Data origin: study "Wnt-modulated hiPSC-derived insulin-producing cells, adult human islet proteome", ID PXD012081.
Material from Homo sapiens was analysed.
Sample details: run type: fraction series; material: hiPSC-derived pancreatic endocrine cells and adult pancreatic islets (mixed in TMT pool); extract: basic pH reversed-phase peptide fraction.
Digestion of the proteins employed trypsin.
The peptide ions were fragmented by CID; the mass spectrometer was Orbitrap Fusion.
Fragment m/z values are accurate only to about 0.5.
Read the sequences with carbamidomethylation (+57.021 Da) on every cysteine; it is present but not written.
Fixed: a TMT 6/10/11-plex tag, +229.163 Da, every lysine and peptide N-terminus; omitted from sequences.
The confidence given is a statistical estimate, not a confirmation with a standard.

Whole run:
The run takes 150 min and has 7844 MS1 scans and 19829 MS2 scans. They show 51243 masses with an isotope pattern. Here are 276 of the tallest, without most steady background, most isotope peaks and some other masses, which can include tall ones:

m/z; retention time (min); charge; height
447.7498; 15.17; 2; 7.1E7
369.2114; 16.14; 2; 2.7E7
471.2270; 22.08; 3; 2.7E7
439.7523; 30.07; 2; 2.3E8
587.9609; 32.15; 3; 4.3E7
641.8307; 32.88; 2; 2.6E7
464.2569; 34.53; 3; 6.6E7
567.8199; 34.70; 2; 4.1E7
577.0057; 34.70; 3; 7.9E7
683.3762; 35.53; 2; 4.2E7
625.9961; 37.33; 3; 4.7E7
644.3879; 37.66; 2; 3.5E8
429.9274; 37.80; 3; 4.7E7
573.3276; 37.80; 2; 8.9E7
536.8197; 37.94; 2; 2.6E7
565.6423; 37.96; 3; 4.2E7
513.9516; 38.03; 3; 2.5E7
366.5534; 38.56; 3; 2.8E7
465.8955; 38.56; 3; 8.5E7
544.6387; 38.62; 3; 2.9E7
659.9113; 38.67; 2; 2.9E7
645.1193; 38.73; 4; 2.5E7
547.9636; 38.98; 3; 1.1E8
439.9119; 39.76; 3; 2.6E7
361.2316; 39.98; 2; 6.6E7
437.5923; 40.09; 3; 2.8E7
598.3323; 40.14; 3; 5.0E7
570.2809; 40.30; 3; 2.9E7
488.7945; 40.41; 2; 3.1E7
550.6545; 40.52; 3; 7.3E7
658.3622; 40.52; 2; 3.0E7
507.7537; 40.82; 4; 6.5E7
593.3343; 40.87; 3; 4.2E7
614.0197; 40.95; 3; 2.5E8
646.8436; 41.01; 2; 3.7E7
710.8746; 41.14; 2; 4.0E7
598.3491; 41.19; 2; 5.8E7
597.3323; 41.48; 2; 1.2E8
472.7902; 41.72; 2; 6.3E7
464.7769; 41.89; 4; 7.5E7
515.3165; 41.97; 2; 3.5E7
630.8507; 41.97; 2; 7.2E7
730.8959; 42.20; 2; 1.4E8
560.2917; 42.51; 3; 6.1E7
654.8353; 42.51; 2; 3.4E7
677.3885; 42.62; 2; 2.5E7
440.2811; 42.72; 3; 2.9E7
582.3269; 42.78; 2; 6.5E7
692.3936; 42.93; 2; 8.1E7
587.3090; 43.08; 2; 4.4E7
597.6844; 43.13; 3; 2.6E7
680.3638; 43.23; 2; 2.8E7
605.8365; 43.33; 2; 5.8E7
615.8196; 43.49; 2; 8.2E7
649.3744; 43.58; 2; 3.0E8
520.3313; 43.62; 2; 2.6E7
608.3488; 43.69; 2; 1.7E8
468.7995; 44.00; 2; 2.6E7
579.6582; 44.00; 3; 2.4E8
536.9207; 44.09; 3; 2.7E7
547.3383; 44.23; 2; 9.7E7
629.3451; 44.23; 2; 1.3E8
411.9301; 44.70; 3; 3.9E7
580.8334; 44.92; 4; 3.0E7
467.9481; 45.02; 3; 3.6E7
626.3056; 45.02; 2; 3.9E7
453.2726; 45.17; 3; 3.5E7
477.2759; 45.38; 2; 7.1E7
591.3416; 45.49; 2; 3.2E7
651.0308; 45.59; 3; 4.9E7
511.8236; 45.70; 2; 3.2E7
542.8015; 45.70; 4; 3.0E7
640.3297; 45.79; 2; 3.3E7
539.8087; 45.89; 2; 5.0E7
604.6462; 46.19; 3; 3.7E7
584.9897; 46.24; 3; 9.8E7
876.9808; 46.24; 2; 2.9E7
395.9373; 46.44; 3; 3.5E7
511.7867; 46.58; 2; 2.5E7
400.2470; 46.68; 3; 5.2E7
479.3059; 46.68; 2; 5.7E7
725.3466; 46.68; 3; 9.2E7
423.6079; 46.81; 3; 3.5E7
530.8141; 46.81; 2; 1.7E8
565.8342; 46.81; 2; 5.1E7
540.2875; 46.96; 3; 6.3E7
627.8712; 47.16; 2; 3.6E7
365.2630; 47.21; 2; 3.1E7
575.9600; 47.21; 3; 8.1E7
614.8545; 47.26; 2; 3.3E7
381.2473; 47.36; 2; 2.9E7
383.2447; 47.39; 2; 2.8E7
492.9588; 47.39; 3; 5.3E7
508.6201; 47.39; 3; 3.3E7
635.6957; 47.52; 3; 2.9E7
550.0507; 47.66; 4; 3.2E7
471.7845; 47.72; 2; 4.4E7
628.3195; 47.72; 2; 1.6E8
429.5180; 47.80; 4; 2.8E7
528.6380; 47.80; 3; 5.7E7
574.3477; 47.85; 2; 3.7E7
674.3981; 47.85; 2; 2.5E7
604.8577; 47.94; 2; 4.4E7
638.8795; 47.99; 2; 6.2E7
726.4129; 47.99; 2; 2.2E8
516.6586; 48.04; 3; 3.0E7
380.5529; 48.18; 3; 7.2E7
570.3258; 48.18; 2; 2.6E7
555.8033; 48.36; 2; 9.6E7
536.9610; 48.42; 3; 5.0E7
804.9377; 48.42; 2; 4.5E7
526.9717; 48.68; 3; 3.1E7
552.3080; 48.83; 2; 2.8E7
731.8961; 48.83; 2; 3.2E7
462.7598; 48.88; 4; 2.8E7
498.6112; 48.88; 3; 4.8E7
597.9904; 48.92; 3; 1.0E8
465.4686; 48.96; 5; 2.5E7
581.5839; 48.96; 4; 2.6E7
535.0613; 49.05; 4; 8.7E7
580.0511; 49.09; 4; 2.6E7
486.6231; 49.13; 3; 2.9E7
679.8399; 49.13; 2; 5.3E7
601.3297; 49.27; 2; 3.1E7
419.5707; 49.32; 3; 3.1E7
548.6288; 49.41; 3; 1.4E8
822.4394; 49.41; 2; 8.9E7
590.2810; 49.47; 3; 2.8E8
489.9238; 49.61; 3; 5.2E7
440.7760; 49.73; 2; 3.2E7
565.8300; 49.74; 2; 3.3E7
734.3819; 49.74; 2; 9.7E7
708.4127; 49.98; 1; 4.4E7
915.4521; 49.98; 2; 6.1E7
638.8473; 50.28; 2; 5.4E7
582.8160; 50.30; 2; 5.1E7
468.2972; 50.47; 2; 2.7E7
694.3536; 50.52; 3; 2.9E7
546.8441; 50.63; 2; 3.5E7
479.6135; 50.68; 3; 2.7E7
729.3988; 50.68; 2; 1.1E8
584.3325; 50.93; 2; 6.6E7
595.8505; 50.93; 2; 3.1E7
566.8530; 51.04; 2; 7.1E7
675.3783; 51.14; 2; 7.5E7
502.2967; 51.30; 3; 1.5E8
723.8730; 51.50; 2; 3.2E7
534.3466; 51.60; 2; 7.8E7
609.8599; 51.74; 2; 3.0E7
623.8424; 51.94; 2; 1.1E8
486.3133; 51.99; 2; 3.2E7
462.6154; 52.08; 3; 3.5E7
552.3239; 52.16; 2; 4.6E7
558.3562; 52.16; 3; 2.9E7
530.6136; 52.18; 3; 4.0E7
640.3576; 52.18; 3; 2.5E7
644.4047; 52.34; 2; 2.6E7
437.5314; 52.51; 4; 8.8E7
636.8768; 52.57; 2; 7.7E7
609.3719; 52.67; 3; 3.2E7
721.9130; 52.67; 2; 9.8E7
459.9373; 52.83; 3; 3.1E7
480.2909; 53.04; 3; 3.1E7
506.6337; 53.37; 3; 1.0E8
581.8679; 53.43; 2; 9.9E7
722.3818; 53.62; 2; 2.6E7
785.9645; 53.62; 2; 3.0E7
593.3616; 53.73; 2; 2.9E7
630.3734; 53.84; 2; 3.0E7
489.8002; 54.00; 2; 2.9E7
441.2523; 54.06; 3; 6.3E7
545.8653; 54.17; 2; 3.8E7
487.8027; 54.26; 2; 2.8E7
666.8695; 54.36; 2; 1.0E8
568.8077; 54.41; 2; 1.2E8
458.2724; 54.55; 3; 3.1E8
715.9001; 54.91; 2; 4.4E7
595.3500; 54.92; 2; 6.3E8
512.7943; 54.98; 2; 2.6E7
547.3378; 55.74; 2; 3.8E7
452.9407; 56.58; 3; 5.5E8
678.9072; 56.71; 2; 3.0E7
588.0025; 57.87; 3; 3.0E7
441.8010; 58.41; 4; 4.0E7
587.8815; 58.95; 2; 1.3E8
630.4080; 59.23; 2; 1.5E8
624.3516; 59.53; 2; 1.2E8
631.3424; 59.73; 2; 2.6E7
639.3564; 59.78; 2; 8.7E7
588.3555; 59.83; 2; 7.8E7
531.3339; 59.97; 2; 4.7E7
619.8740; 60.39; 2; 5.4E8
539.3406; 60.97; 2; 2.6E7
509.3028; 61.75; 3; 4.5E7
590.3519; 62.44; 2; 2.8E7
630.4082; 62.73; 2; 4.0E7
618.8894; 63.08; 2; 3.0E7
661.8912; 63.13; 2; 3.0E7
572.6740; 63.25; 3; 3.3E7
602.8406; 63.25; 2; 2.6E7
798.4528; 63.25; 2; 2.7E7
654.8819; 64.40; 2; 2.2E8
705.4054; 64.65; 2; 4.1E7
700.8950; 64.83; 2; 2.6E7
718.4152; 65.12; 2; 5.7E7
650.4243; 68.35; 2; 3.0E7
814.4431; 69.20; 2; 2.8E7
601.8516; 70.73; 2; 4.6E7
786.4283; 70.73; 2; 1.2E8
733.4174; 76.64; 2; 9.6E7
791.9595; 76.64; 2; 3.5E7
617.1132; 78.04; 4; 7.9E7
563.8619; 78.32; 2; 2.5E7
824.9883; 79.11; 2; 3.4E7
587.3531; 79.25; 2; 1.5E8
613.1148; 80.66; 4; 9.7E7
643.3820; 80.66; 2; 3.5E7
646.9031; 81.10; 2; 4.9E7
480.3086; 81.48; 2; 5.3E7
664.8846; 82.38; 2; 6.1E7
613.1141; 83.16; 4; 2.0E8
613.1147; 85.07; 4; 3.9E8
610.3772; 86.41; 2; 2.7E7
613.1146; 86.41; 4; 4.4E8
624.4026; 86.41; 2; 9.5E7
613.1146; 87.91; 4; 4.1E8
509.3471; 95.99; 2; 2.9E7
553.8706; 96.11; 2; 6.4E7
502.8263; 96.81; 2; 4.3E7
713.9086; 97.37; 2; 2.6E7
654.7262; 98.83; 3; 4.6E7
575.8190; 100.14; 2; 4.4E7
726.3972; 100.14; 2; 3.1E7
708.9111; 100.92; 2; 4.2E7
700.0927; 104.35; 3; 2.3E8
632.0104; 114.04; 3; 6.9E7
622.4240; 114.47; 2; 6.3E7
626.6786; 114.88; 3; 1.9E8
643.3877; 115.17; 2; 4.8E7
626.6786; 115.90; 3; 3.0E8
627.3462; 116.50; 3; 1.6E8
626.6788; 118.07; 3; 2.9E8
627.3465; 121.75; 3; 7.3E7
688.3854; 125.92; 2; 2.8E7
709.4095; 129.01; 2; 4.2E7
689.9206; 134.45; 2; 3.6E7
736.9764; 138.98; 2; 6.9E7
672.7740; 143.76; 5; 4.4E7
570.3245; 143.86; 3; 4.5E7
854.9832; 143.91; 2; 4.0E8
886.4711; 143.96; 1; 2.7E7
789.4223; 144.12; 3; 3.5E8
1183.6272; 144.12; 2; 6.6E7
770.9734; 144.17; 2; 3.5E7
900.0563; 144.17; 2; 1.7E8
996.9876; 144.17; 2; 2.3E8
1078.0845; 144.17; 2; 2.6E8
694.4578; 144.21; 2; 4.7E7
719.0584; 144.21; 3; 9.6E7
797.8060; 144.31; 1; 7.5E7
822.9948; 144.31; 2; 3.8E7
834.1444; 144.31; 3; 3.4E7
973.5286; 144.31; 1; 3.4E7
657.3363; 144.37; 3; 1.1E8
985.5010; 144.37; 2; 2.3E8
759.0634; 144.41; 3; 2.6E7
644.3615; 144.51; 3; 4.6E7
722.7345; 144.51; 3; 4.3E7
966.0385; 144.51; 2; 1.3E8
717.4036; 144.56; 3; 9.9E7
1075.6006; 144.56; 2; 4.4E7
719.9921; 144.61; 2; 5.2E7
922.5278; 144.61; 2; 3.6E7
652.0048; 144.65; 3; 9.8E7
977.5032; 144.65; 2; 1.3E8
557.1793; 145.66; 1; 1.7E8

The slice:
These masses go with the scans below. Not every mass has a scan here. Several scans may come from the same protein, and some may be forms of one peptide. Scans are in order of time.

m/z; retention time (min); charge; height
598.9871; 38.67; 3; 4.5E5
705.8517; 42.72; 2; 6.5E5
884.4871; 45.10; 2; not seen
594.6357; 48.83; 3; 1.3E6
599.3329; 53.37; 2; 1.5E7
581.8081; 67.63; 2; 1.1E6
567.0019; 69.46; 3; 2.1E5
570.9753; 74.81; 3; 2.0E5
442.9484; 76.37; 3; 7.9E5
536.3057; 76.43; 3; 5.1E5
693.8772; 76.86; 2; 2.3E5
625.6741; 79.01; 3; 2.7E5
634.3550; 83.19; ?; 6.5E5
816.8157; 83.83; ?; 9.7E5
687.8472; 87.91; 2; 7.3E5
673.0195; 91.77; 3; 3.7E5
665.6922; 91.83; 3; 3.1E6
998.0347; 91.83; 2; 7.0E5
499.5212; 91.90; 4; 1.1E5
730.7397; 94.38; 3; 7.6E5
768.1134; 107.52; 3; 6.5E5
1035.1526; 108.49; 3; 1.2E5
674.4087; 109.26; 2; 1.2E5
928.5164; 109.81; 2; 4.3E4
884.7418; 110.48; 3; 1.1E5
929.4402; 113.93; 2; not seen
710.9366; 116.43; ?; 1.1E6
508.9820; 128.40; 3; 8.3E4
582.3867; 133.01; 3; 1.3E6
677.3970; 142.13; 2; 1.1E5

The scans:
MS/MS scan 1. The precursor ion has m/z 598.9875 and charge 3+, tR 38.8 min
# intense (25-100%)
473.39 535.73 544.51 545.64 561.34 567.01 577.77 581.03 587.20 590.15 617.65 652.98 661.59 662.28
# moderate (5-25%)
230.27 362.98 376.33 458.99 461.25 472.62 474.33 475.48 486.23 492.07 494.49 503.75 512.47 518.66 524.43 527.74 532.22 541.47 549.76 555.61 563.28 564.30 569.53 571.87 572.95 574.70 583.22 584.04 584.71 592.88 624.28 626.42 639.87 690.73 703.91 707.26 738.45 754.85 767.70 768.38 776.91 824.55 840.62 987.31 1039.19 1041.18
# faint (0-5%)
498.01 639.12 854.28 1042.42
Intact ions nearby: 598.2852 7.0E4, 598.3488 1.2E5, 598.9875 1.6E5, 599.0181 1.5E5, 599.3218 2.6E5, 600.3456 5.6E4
Ions assigned:
376.33 y(1)
458.99 b(6)^2
473.39 y(2)
474.33 y(2) isotope
486.23 b(2)
494.49 b(7)^2
524.43 y(8)-H2O^2
535.73 b(8)-H2O^2
544.51 y(3)
583.22 b(3)
626.42 b(9)^2
652.98 b(10)-H2O^2
662.28 b(10)^2
707.26 y(4)
987.31 b(7)
Leading candidate: QQPM(ox)EGATYAPK, probability 90%

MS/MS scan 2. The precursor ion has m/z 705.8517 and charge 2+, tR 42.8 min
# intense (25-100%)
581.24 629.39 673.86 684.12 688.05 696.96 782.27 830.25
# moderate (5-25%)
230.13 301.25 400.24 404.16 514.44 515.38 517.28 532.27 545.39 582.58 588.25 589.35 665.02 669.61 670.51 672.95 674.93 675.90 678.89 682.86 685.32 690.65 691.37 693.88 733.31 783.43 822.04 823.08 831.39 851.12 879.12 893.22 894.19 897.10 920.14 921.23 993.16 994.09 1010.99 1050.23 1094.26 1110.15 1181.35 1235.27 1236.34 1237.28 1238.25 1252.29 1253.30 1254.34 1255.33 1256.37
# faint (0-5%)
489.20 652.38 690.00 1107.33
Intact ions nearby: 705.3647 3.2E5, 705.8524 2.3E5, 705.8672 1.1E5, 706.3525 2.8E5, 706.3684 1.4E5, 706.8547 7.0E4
Ions assigned:
301.25 b(1)
400.24 b(2)
514.44 b(3)
581.24 y(4)
629.39 b(4)
696.96 precursor-H2O^2
782.27 y(6)
783.43 y(6) isotope
830.25 b(6)
831.39 b(6) isotope
879.12 y(7)-H2O
897.10 y(7)
1050.23 b(8)
1110.15 y(9)
1236.34 b(9)
1237.28 b(9) isotope
Leading candidate: AVNN(deam)SNYGWR, probability 95%

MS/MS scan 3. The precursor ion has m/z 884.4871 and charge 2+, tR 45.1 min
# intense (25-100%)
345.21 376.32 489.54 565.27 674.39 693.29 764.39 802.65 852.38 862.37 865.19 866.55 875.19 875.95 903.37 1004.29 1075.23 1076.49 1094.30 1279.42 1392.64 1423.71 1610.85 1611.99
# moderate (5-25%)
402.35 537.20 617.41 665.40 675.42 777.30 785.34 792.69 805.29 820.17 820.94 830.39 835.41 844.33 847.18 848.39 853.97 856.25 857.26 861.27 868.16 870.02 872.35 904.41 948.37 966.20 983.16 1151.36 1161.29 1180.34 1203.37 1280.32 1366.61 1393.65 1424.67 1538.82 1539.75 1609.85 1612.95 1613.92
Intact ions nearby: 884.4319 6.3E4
Ions assigned:
345.21 b(1)
376.32 y(1)
402.35 b(2)
489.54 y(2)
537.20 a(3)
565.27 b(3)
617.41 y(3)
665.40 a(4)
674.39 y(4)
675.42 y(4) isotope
693.29 b(4)
764.39 b(5)
785.34 y(5)-NH3
802.65 y(5)
848.39 b(6)-NH3
865.19 b(6)
875.19 precursor-H2O^2
903.37 y(6)
904.41 y(6) isotope
948.37 b(7)-H2O
966.20 b(7)
1004.29 y(7)
1075.23 y(8)
1076.49 b(8)-H2O
1094.30 b(8)
1151.36 b(9)
1279.42 b(10)
1280.32 b(10) isotope
1366.61 y(10)
1392.64 b(11)
1393.65 b(11) isotope
1423.71 y(11)
1424.67 y(11) isotope
Leading candidate: DGYQATTQGQLK, probability 99%

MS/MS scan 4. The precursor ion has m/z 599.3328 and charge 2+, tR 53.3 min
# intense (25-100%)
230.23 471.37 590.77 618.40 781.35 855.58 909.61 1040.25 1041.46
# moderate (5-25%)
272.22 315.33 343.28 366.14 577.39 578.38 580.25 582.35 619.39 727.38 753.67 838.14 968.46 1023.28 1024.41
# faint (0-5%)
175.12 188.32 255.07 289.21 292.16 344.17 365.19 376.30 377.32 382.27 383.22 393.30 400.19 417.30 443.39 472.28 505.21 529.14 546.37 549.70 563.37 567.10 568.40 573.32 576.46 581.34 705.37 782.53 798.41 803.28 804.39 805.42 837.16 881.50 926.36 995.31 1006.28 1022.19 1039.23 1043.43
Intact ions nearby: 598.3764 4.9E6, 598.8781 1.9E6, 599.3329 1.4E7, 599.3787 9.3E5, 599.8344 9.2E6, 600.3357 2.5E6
Ions assigned:
175.12 y(1)
272.22 y(2)-NH3
289.21 y(2)
315.33 a(1)
343.28 b(1)
400.19 y(3)-NH3
417.30 y(3)
443.39 a(2)
471.37 b(2)
472.28 b(2) isotope
563.37 y(4)-NH3
580.25 y(4)
581.34 y(4) isotope
590.77 precursor-H2O^2
618.40 b(3)
619.39 b(3) isotope
727.38 y(5)
781.35 b(4)
782.53 b(4) isotope
855.58 y(6)
909.61 b(5)
1023.28 b(6)
1024.41 b(6) isotope
Leading candidate: LQFYQNR, probability 99%

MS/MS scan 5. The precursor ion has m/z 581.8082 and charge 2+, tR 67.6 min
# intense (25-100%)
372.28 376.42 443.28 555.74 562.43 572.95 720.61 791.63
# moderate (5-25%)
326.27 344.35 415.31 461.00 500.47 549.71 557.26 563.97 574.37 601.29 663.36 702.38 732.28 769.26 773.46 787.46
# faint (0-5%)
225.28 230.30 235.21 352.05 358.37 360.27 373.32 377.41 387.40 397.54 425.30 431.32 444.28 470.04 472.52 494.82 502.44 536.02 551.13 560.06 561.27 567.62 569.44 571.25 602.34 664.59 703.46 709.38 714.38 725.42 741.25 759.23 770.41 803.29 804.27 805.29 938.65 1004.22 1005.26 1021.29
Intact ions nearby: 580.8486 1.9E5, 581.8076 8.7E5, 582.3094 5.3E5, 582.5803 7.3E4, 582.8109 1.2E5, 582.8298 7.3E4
Ions assigned: no assignments
Leading candidate: unknown

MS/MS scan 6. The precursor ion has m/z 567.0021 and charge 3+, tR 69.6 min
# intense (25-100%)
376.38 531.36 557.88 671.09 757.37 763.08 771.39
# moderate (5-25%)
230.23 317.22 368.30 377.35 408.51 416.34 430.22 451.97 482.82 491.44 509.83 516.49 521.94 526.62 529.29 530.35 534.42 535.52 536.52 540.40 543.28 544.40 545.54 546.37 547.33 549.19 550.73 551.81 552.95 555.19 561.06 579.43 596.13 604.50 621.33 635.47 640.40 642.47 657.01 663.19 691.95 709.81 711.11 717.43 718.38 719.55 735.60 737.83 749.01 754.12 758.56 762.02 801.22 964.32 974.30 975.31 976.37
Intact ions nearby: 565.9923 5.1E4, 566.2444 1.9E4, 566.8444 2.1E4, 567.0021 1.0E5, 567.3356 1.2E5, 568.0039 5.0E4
Ions assigned:
317.22 b(1)
416.34 b(2)
430.22 y(4)
482.82 y(9)^2
530.35 b(7)^2
543.28 y(5)
579.43 b(3)
635.47 b(9)^2
640.40 y(6)
642.47 y(11)^2
671.09 b(10)^2
691.95 y(12)^2
717.43 b(4)-H2O
718.38 b(4)-NH3
735.60 b(4)
763.08 b(12)^2
Leading candidate: SVYRPLNPLAPSR, probability 99%

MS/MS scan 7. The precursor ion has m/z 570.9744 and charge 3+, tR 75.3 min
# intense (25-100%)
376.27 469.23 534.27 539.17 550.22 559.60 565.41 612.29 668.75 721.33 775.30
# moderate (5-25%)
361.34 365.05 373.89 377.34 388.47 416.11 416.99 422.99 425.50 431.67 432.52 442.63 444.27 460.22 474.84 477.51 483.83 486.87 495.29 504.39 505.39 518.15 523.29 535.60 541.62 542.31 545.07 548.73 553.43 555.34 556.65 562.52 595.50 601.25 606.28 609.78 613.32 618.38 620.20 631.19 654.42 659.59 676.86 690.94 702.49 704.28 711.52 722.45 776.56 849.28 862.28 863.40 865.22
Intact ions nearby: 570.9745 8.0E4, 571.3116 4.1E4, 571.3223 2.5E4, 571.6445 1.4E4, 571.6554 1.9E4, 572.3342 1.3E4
Ions assigned: no assignments
Leading candidate: no reliable match

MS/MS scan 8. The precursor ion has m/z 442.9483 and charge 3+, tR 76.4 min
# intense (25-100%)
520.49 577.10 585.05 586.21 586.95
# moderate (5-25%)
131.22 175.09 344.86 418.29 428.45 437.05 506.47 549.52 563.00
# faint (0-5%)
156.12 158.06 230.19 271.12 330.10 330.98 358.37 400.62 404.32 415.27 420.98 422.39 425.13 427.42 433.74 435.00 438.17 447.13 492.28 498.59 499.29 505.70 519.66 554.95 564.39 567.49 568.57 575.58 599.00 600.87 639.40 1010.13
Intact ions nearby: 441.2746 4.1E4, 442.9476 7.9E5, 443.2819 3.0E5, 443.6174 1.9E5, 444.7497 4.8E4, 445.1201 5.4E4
Ions assigned:
158.06 y(1)-NH3
175.09 y(1)
344.86 b(2)^2
437.05 precursor-H2O^3
447.13 b(4)^2
492.28 y(4)
520.49 b(5)^2
577.10 b(6)^2
639.40 y(5)
Leading candidate: TKFGFLR, probability 99%

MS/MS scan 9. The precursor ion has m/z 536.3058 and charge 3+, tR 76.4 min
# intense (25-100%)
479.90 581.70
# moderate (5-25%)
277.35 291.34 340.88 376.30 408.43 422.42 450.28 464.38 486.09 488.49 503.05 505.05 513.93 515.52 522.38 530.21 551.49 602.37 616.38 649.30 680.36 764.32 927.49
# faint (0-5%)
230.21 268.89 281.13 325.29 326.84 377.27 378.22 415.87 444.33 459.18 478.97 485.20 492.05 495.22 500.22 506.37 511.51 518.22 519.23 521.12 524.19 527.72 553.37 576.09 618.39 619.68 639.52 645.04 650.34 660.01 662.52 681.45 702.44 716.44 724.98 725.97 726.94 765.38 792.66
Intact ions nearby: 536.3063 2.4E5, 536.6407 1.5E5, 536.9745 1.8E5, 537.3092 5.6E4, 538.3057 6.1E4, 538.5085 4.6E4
Ions assigned:
291.34 b(3)^2
340.88 b(4)^2
376.30 y(1)
377.27 y(1) isotope
422.42 b(5)^2 or y(8)^3
444.33 b(2)
464.38 y(5)^2
479.90 b(6)^2
513.93 y(6)^2
553.37 a(3)
616.38 b(8)^2
649.30 y(3)
650.34 y(3) isotope
680.36 b(4)
681.45 b(4) isotope
764.32 y(4)
765.38 y(4) isotope
927.49 y(5)
Leading candidate: LTHVYDLCK, probability 99%

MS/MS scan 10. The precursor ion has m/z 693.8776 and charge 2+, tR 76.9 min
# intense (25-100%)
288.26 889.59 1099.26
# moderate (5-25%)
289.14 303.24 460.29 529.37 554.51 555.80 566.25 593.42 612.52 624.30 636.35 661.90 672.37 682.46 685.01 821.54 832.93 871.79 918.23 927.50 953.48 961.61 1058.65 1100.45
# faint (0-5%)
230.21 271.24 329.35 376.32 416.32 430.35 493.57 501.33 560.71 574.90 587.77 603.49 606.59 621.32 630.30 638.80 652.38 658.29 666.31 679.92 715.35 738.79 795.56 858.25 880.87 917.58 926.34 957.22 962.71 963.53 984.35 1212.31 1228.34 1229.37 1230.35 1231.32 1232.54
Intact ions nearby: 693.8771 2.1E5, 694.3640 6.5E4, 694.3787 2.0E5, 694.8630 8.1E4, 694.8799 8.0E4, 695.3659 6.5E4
Ions assigned:
271.24 y(2)-NH3
288.26 y(2)
329.35 b(1)
430.35 b(2)
501.33 a(3)
529.37 b(3)
566.25 y(4)
685.01 precursor-H2O^2
821.54 b(5)
1058.65 y(8)
1099.26 b(7)
1100.45 b(7) isotope
Leading candidate: VTVYEYDIR, probability 99%

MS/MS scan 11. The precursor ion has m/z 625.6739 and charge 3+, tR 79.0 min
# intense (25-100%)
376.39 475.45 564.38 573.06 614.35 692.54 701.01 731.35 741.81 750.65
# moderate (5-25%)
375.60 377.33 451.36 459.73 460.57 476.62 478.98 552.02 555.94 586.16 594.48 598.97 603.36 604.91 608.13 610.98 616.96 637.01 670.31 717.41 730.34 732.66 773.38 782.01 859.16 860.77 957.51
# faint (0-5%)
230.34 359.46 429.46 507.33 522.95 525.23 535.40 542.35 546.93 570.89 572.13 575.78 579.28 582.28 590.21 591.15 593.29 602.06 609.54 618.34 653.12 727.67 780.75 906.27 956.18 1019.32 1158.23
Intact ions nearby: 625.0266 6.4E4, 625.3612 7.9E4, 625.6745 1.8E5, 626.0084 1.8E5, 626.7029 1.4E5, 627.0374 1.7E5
Ions assigned:
376.39 y(1)
377.33 y(1) isotope
459.73 y(6)^2
475.45 y(2)
476.62 y(2) isotope
522.95 b(7)^2
573.06 y(8)^2
603.36 y(3)
618.34 b(3)
637.01 b(9)^2
701.01 b(10)^2
717.41 y(4)
731.35 b(4)
741.81 b(11)-H2O^2
750.65 b(11)^2
957.51 b(6)
Leading candidate: DICLPESNNQVK, probability 99%

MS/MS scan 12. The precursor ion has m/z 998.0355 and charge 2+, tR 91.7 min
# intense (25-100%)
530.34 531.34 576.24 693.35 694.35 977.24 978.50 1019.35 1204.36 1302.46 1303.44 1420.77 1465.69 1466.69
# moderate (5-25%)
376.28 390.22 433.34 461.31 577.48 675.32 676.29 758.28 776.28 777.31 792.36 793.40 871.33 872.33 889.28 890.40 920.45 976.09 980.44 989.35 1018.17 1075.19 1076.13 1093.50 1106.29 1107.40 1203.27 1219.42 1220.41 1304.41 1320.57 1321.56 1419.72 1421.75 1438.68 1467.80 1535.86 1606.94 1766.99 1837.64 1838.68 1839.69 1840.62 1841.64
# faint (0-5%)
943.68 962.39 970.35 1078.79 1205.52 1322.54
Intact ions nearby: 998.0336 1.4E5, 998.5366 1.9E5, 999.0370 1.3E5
Ions assigned:
376.28 y(1)
390.22 b(1)
461.31 b(2)
530.34 y(3)
531.34 y(3) isotope
576.24 b(3)
675.32 b(4)
676.29 b(4) isotope
693.35 y(4)
694.35 y(4) isotope
758.28 b(5)-H2O
776.28 b(5)
777.31 b(5) isotope
792.36 y(5)
871.33 b(6)-H2O
872.33 b(6)-H2O isotope
889.28 b(6)
920.45 y(6)
977.24 y(7)
1106.29 y(8)
1203.27 b(9)
1219.42 y(9)
1302.46 b(10)
1320.57 y(10)
1419.72 y(11)
1465.69 b(11)
Leading candidate: CADVTLEGQVYPGK, probability 99%

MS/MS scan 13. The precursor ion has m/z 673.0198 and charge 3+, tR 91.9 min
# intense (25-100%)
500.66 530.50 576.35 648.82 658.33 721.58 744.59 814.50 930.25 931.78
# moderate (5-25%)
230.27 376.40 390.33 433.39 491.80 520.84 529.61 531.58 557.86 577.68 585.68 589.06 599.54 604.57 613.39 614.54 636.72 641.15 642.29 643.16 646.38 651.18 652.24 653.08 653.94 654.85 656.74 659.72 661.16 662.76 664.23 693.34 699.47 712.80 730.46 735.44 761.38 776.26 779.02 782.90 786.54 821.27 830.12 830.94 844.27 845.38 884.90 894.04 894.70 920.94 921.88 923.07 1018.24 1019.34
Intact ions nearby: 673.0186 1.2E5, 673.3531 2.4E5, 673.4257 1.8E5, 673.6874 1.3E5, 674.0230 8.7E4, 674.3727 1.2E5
Ions assigned: no assignments
Leading candidate: no peptide assigned

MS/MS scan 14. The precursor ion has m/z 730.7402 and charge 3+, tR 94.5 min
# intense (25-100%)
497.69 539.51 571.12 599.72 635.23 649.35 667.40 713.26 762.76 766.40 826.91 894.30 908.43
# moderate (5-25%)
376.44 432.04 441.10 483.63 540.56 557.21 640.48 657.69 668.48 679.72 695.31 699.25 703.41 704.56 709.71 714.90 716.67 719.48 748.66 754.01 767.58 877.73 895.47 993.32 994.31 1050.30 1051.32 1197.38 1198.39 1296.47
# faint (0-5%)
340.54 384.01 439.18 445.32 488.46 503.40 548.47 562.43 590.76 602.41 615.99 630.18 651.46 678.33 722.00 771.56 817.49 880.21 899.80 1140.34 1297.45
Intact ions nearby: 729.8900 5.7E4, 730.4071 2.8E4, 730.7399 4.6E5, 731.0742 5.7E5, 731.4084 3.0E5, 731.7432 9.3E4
Ions assigned:
376.44 y(1)
441.10 b(6)^2
445.32 b(2)
497.69 b(7)^2 or y(6)^2
539.51 y(2)
540.56 y(2) isotope
571.12 b(8)^2
599.72 y(8)^2 or b(9)^2
649.35 y(3)-H2O or b(10)^2
651.46 a(4)
667.40 y(3)
668.48 y(3) isotope
713.26 y(10)^2 or b(11)^2
762.76 b(12)^2
766.40 y(4) or b(5)
817.49 b(13)-H2O^2
826.91 b(13)^2
894.30 y(5)
895.47 y(5) isotope
908.43 b(14)^2
993.32 b(7) or y(6)
1197.38 b(9) or y(8)
Leading candidate: QSPHSNLFGVQVQYK, probability 99%

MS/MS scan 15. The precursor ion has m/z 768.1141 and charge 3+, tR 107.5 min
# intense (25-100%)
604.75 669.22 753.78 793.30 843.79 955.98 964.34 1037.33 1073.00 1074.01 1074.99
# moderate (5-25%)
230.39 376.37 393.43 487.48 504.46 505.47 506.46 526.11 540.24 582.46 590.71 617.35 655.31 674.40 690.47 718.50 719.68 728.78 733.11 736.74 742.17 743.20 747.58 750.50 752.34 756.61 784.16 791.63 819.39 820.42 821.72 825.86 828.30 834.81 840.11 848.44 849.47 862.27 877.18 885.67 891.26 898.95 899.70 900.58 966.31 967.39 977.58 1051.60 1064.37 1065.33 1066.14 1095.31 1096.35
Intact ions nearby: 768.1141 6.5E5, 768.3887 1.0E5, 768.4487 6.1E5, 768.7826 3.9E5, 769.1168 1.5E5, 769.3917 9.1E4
Ions assigned:
376.37 y(1)
393.43 b(1)
504.46 y(2)
604.75 b(6)^2
617.35 y(3)
669.22 b(7)^2
718.50 y(4)
719.68 y(4) isotope
784.16 b(9)-H2O^2
791.63 y(9)^2
793.30 b(9)^2
819.39 y(5)
820.42 y(5) isotope
843.79 b(10)^2
848.44 y(10)^2
891.26 b(11)-H2O^2
898.95 y(11)^2
955.98 y(12)^2
964.34 b(12)^2
Leading candidate: YITNKEEFTTLQK, probability 99%

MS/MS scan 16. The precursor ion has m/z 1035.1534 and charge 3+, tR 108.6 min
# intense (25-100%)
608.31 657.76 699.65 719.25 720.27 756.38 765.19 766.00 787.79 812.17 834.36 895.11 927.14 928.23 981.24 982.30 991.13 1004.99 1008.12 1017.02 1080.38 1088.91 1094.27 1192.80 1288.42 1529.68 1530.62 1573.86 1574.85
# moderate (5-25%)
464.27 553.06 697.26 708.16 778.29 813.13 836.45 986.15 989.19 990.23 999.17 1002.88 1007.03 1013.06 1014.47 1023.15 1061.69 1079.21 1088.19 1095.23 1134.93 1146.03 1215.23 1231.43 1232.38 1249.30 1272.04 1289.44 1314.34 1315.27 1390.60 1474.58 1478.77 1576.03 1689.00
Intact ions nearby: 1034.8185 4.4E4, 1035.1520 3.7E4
Ions assigned:
464.27 b(6)^2
608.31 b(8)^2
657.76 b(9)^2
697.26 b(4)
708.16 b(10)^2 or b(17)^3
719.25 y(7)
720.27 y(7) isotope
765.19 b(11)^2
778.29 y(15)-H2O^2
787.79 y(15)^2
812.17 b(5)
813.13 b(5) isotope
834.36 y(8)
895.11 y(17)^2
927.14 b(6)
928.23 b(6) isotope
981.24 y(9)
982.30 y(9) isotope
1004.99 b(16)^2
1061.69 b(17)^2
1088.91 y(20)^2
1094.27 y(10)
1095.23 y(10) isotope
1134.93 b(18)^2
1146.03 y(21)^2
1192.80 b(19)^2
1215.23 b(8)
1231.43 y(11)
1232.38 y(11) isotope
1249.30 b(20)^2
1272.04 y(23)^2
1288.42 y(12)
1289.44 y(12) isotope
1314.34 b(9)
1315.27 b(9) isotope
1529.68 b(11)
Leading candidate: SNEHDDCQVTNPSTGHLFDLSSLSGR isolated at M+1, probability 99%

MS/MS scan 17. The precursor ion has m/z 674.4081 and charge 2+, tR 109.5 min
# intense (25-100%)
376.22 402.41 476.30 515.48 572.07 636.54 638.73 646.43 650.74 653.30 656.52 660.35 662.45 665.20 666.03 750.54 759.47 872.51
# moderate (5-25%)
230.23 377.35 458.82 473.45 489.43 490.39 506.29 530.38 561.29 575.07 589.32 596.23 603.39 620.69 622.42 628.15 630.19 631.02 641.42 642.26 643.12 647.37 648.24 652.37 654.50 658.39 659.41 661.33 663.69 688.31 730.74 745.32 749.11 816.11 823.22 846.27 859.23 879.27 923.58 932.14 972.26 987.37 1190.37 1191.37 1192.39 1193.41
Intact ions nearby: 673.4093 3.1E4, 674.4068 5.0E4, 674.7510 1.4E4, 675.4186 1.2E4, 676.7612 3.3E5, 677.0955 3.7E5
Ions assigned:
376.22 y(1)
377.35 y(1) isotope
476.30 b(2)
489.43 y(2)
561.29 a(3)
589.32 b(3)
603.39 y(3)
660.35 y(4)
661.33 y(4) isotope
665.20 precursor-H2O^2
688.31 b(4)
745.32 b(5)
759.47 y(5)
872.51 y(6)
Leading candidate: MDLVGNIK, probability 99%

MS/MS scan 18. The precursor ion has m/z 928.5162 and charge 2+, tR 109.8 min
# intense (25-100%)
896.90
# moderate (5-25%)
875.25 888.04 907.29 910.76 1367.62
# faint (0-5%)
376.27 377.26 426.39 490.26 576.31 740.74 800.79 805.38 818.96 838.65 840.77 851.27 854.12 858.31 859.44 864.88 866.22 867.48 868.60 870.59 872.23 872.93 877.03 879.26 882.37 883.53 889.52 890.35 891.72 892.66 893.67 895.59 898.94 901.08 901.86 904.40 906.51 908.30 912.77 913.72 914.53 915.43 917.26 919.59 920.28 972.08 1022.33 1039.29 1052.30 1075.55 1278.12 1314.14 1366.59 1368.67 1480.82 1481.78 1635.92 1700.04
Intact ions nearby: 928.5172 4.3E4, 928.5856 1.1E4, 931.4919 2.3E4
Ions assigned:
1366.59 y(10)
1367.62 b(10)
1368.67 b(10) isotope
Leading candidate: M(ox)LPSTFETQSLK, probability 65%

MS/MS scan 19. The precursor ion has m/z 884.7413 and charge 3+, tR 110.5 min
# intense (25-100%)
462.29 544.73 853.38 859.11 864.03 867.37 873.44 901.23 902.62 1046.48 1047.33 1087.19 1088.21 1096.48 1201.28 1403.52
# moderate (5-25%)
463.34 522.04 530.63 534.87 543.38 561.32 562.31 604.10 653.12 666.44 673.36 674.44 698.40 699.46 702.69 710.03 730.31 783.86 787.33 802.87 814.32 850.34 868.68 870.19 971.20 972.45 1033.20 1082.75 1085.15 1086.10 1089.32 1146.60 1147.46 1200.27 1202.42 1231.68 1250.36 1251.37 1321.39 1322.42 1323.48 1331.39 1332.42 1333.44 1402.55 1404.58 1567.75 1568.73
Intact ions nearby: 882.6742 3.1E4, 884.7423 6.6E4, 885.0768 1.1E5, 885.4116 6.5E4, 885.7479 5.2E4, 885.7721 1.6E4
Ions assigned:
462.29 y(3)
543.38 y(9)^2 or y(4)-H2O
561.32 y(4)
666.44 y(11)^2
673.36 b(5)
674.44 b(5) isotope
698.40 y(5)
730.31 b(6)
787.33 b(7)
867.37 y(7)-NH3 or y(14)-H2O^2
901.23 b(8)
1046.48 b(18)^2
1047.33 y(18)^2
1096.48 b(19)^2
1146.60 b(20)^2
1331.39 y(11)
1402.55 y(12)
1567.75 b(13)
Leading candidate: SEGGLGGNWYAMDNSGEHVTWR, probability 99%

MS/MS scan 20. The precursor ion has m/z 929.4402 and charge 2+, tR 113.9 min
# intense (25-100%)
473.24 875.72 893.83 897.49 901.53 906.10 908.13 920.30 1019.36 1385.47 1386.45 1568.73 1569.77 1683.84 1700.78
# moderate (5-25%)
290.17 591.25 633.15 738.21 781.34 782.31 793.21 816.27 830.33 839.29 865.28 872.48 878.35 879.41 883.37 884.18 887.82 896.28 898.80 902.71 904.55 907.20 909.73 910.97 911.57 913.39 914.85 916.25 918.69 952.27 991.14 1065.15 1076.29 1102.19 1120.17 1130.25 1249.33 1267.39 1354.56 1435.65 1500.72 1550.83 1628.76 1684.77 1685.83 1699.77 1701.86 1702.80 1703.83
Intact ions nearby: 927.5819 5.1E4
Ions assigned:
290.17 y(2)
473.24 b(3)
591.25 y(5)
633.15 b(4)
738.21 y(6)
793.21 b(5)
839.29 y(7)
878.35 a(6)
906.10 b(6)
907.20 b(6) isotope
920.30 precursor-H2O^2
952.27 y(8)
1019.36 b(7)
1267.39 b(9)
1354.56 b(10)
1385.47 y(11)
1386.45 y(11) isotope
1435.65 b(11)-H2O
1500.72 y(12)
1568.73 b(12)
1569.77 b(12) isotope
1683.84 b(13)
1684.77 b(13) isotope
Leading candidate: GADCCLLTFSVDDR, probability 99%

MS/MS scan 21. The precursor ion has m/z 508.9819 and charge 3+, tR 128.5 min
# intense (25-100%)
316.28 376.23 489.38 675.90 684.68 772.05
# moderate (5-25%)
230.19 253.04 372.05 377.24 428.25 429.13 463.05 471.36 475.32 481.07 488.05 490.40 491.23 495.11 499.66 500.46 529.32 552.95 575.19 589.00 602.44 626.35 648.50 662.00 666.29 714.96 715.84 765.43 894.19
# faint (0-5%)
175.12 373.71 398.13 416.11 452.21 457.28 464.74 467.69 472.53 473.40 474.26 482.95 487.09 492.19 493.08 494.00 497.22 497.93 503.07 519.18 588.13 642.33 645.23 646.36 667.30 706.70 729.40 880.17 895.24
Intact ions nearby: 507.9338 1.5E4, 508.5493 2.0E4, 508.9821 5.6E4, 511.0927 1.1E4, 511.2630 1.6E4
Ions assigned:
175.12 y(1)
316.28 y(3)^2
373.71 y(4)^2
519.18 b(3)
626.35 b(7)^2
666.29 b(4)
667.30 b(4) isotope
675.90 b(8)^2
894.19 b(6)
895.24 b(6) isotope
Leading candidate: FAAFIDKVR, probability 99%

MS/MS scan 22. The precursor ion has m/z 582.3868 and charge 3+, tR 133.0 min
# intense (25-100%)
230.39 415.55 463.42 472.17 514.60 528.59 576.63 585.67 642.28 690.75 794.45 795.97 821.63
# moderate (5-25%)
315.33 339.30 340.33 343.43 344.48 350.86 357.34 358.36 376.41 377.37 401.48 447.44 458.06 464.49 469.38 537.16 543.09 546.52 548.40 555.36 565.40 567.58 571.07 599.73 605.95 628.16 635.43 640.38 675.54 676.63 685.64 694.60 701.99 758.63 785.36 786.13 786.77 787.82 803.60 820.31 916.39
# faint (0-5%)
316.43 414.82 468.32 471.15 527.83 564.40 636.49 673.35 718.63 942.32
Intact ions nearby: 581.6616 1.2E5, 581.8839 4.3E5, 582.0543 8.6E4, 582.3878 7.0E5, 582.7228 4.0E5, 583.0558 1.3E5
Ions assigned:
315.33 a(1)
343.43 b(1)
350.86 b(2)^2
358.36 y(1)-H2O
376.41 y(1)
377.37 y(1) isotope
415.55 b(3)^2
463.42 y(2)
464.49 y(2) isotope
472.17 b(4)^2
514.60 y(7)-H2O^2
528.59 b(5)^2
585.67 b(6)^2
642.28 b(7)^2
685.64 b(8)^2
690.75 y(4)
701.99 y(8)^2
803.60 y(5)
Leading candidate: LKELINISK, probability 99%

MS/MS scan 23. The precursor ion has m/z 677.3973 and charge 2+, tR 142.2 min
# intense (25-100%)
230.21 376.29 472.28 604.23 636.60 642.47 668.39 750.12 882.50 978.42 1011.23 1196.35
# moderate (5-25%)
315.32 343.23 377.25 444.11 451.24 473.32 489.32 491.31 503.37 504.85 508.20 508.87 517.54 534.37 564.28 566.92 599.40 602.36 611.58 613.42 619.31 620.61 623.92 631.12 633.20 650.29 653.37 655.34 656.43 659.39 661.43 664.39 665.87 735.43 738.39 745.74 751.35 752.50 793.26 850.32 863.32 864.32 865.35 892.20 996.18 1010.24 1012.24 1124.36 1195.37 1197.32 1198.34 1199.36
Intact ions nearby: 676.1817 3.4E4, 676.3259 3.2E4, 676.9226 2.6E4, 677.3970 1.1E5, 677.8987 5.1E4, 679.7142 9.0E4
Ions assigned:
315.32 a(1)
343.23 b(1)
376.29 y(1)
377.25 y(1) isotope
472.28 b(2)
473.32 b(2) isotope
491.31 y(2)
602.36 b(3)-NH3
604.23 y(3)
619.31 b(3)
668.39 precursor-H2O^2
735.43 y(4)
863.32 b(5)
882.50 y(5)
978.42 b(6)
Leading candidate: LEFMLDK, probability 99%

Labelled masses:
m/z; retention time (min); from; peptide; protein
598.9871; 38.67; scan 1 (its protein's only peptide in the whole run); QQPM(ox)EGATYAPK; MTFMT (rests on one peptide)
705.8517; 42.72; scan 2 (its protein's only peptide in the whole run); AVNN(deam)SNYGWR; THOC1 (rests on one peptide)
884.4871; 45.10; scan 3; DGYQATTQGQLK; DOCK1
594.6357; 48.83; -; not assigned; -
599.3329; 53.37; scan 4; LQFYQNR; KRT83 (or a close relative), a contaminant
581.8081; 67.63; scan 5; not assigned; -
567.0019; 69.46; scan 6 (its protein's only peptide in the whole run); SVYRPLNPLAPSR; ERO1B (rests on one peptide)
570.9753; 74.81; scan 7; not assigned; -
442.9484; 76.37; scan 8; TKFGFLR; STT3A
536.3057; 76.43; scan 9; LTHVYDLCK; POLR2A
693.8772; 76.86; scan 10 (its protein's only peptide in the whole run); VTVYEYDIR; KBTBD6 (rests on one peptide)
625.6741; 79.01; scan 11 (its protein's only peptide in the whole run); DICLPESNNQVK; SMYD4 (rests on one peptide)
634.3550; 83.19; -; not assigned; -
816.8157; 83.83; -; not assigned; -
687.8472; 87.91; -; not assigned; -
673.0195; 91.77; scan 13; not assigned; -
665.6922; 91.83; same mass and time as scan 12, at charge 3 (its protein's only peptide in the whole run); CADVTLEGQVYPGK; MESD (rests on one peptide)
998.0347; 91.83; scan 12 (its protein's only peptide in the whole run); CADVTLEGQVYPGK; MESD (rests on one peptide)
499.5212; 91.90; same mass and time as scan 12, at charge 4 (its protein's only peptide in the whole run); CADVTLEGQVYPGK; MESD (rests on one peptide)
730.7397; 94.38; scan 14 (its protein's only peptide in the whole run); QSPHSNLFGVQVQYK; ORC4 (rests on one peptide)
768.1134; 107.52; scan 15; YITNKEEFTTLQK; PLEKHA8 (or a close relative)
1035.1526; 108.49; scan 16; SNEHDDCQVTNPSTGHLFDLSSLSGR isolated at M+1; IGF2R
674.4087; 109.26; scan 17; MDLVGNIK; PLEKHA8
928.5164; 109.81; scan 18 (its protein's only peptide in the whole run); M(ox)LPSTFETQSLK (uncertain); LETM1, if the peptide is right (rests on one peptide)
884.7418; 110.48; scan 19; SEGGLGGNWYAMDNSGEHVTWR; IGF2R
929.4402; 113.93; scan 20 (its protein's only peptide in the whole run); GADCCLLTFSVDDR; RAB9B (rests on one peptide)
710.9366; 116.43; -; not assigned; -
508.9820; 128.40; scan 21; FAAFIDKVR; KRT83 (or a close relative), a contaminant
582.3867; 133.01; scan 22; LKELINISK; POLR2A
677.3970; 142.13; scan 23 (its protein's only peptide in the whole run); LEFMLDK; PDZD8 (rests on one peptide)

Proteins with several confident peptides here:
- Scans 4 and 21: 2 peptides of Keratin, type II cuticular Hb3 (KRT83, P78385), a common contaminant. These scans cover residues 122-130 and 143-149 of its 493 residues. Each could also come from a close relative.
- Scans 9 and 22: 2 peptides of DNA-directed RNA polymerase II subunit RPB1 (POLR2A, P24928). These scans cover residues 141-149 and 1124-1132 of its 1970 residues.
- Scans 15 and 17: 2 peptides of Pleckstrin homology domain-containing family A member 8 (PLEKHA8, Q96JA3). These scans cover residues 359-366 and 372-384 of its 519 residues. 1 of the peptides could also come from a close relative.
- Scans 16 and 19: 2 peptides of Cation-independent mannose-6-phosphate receptor (IGF2R, P11717). These scans cover residues 786-807 and 1510-1535 of its 2491 residues.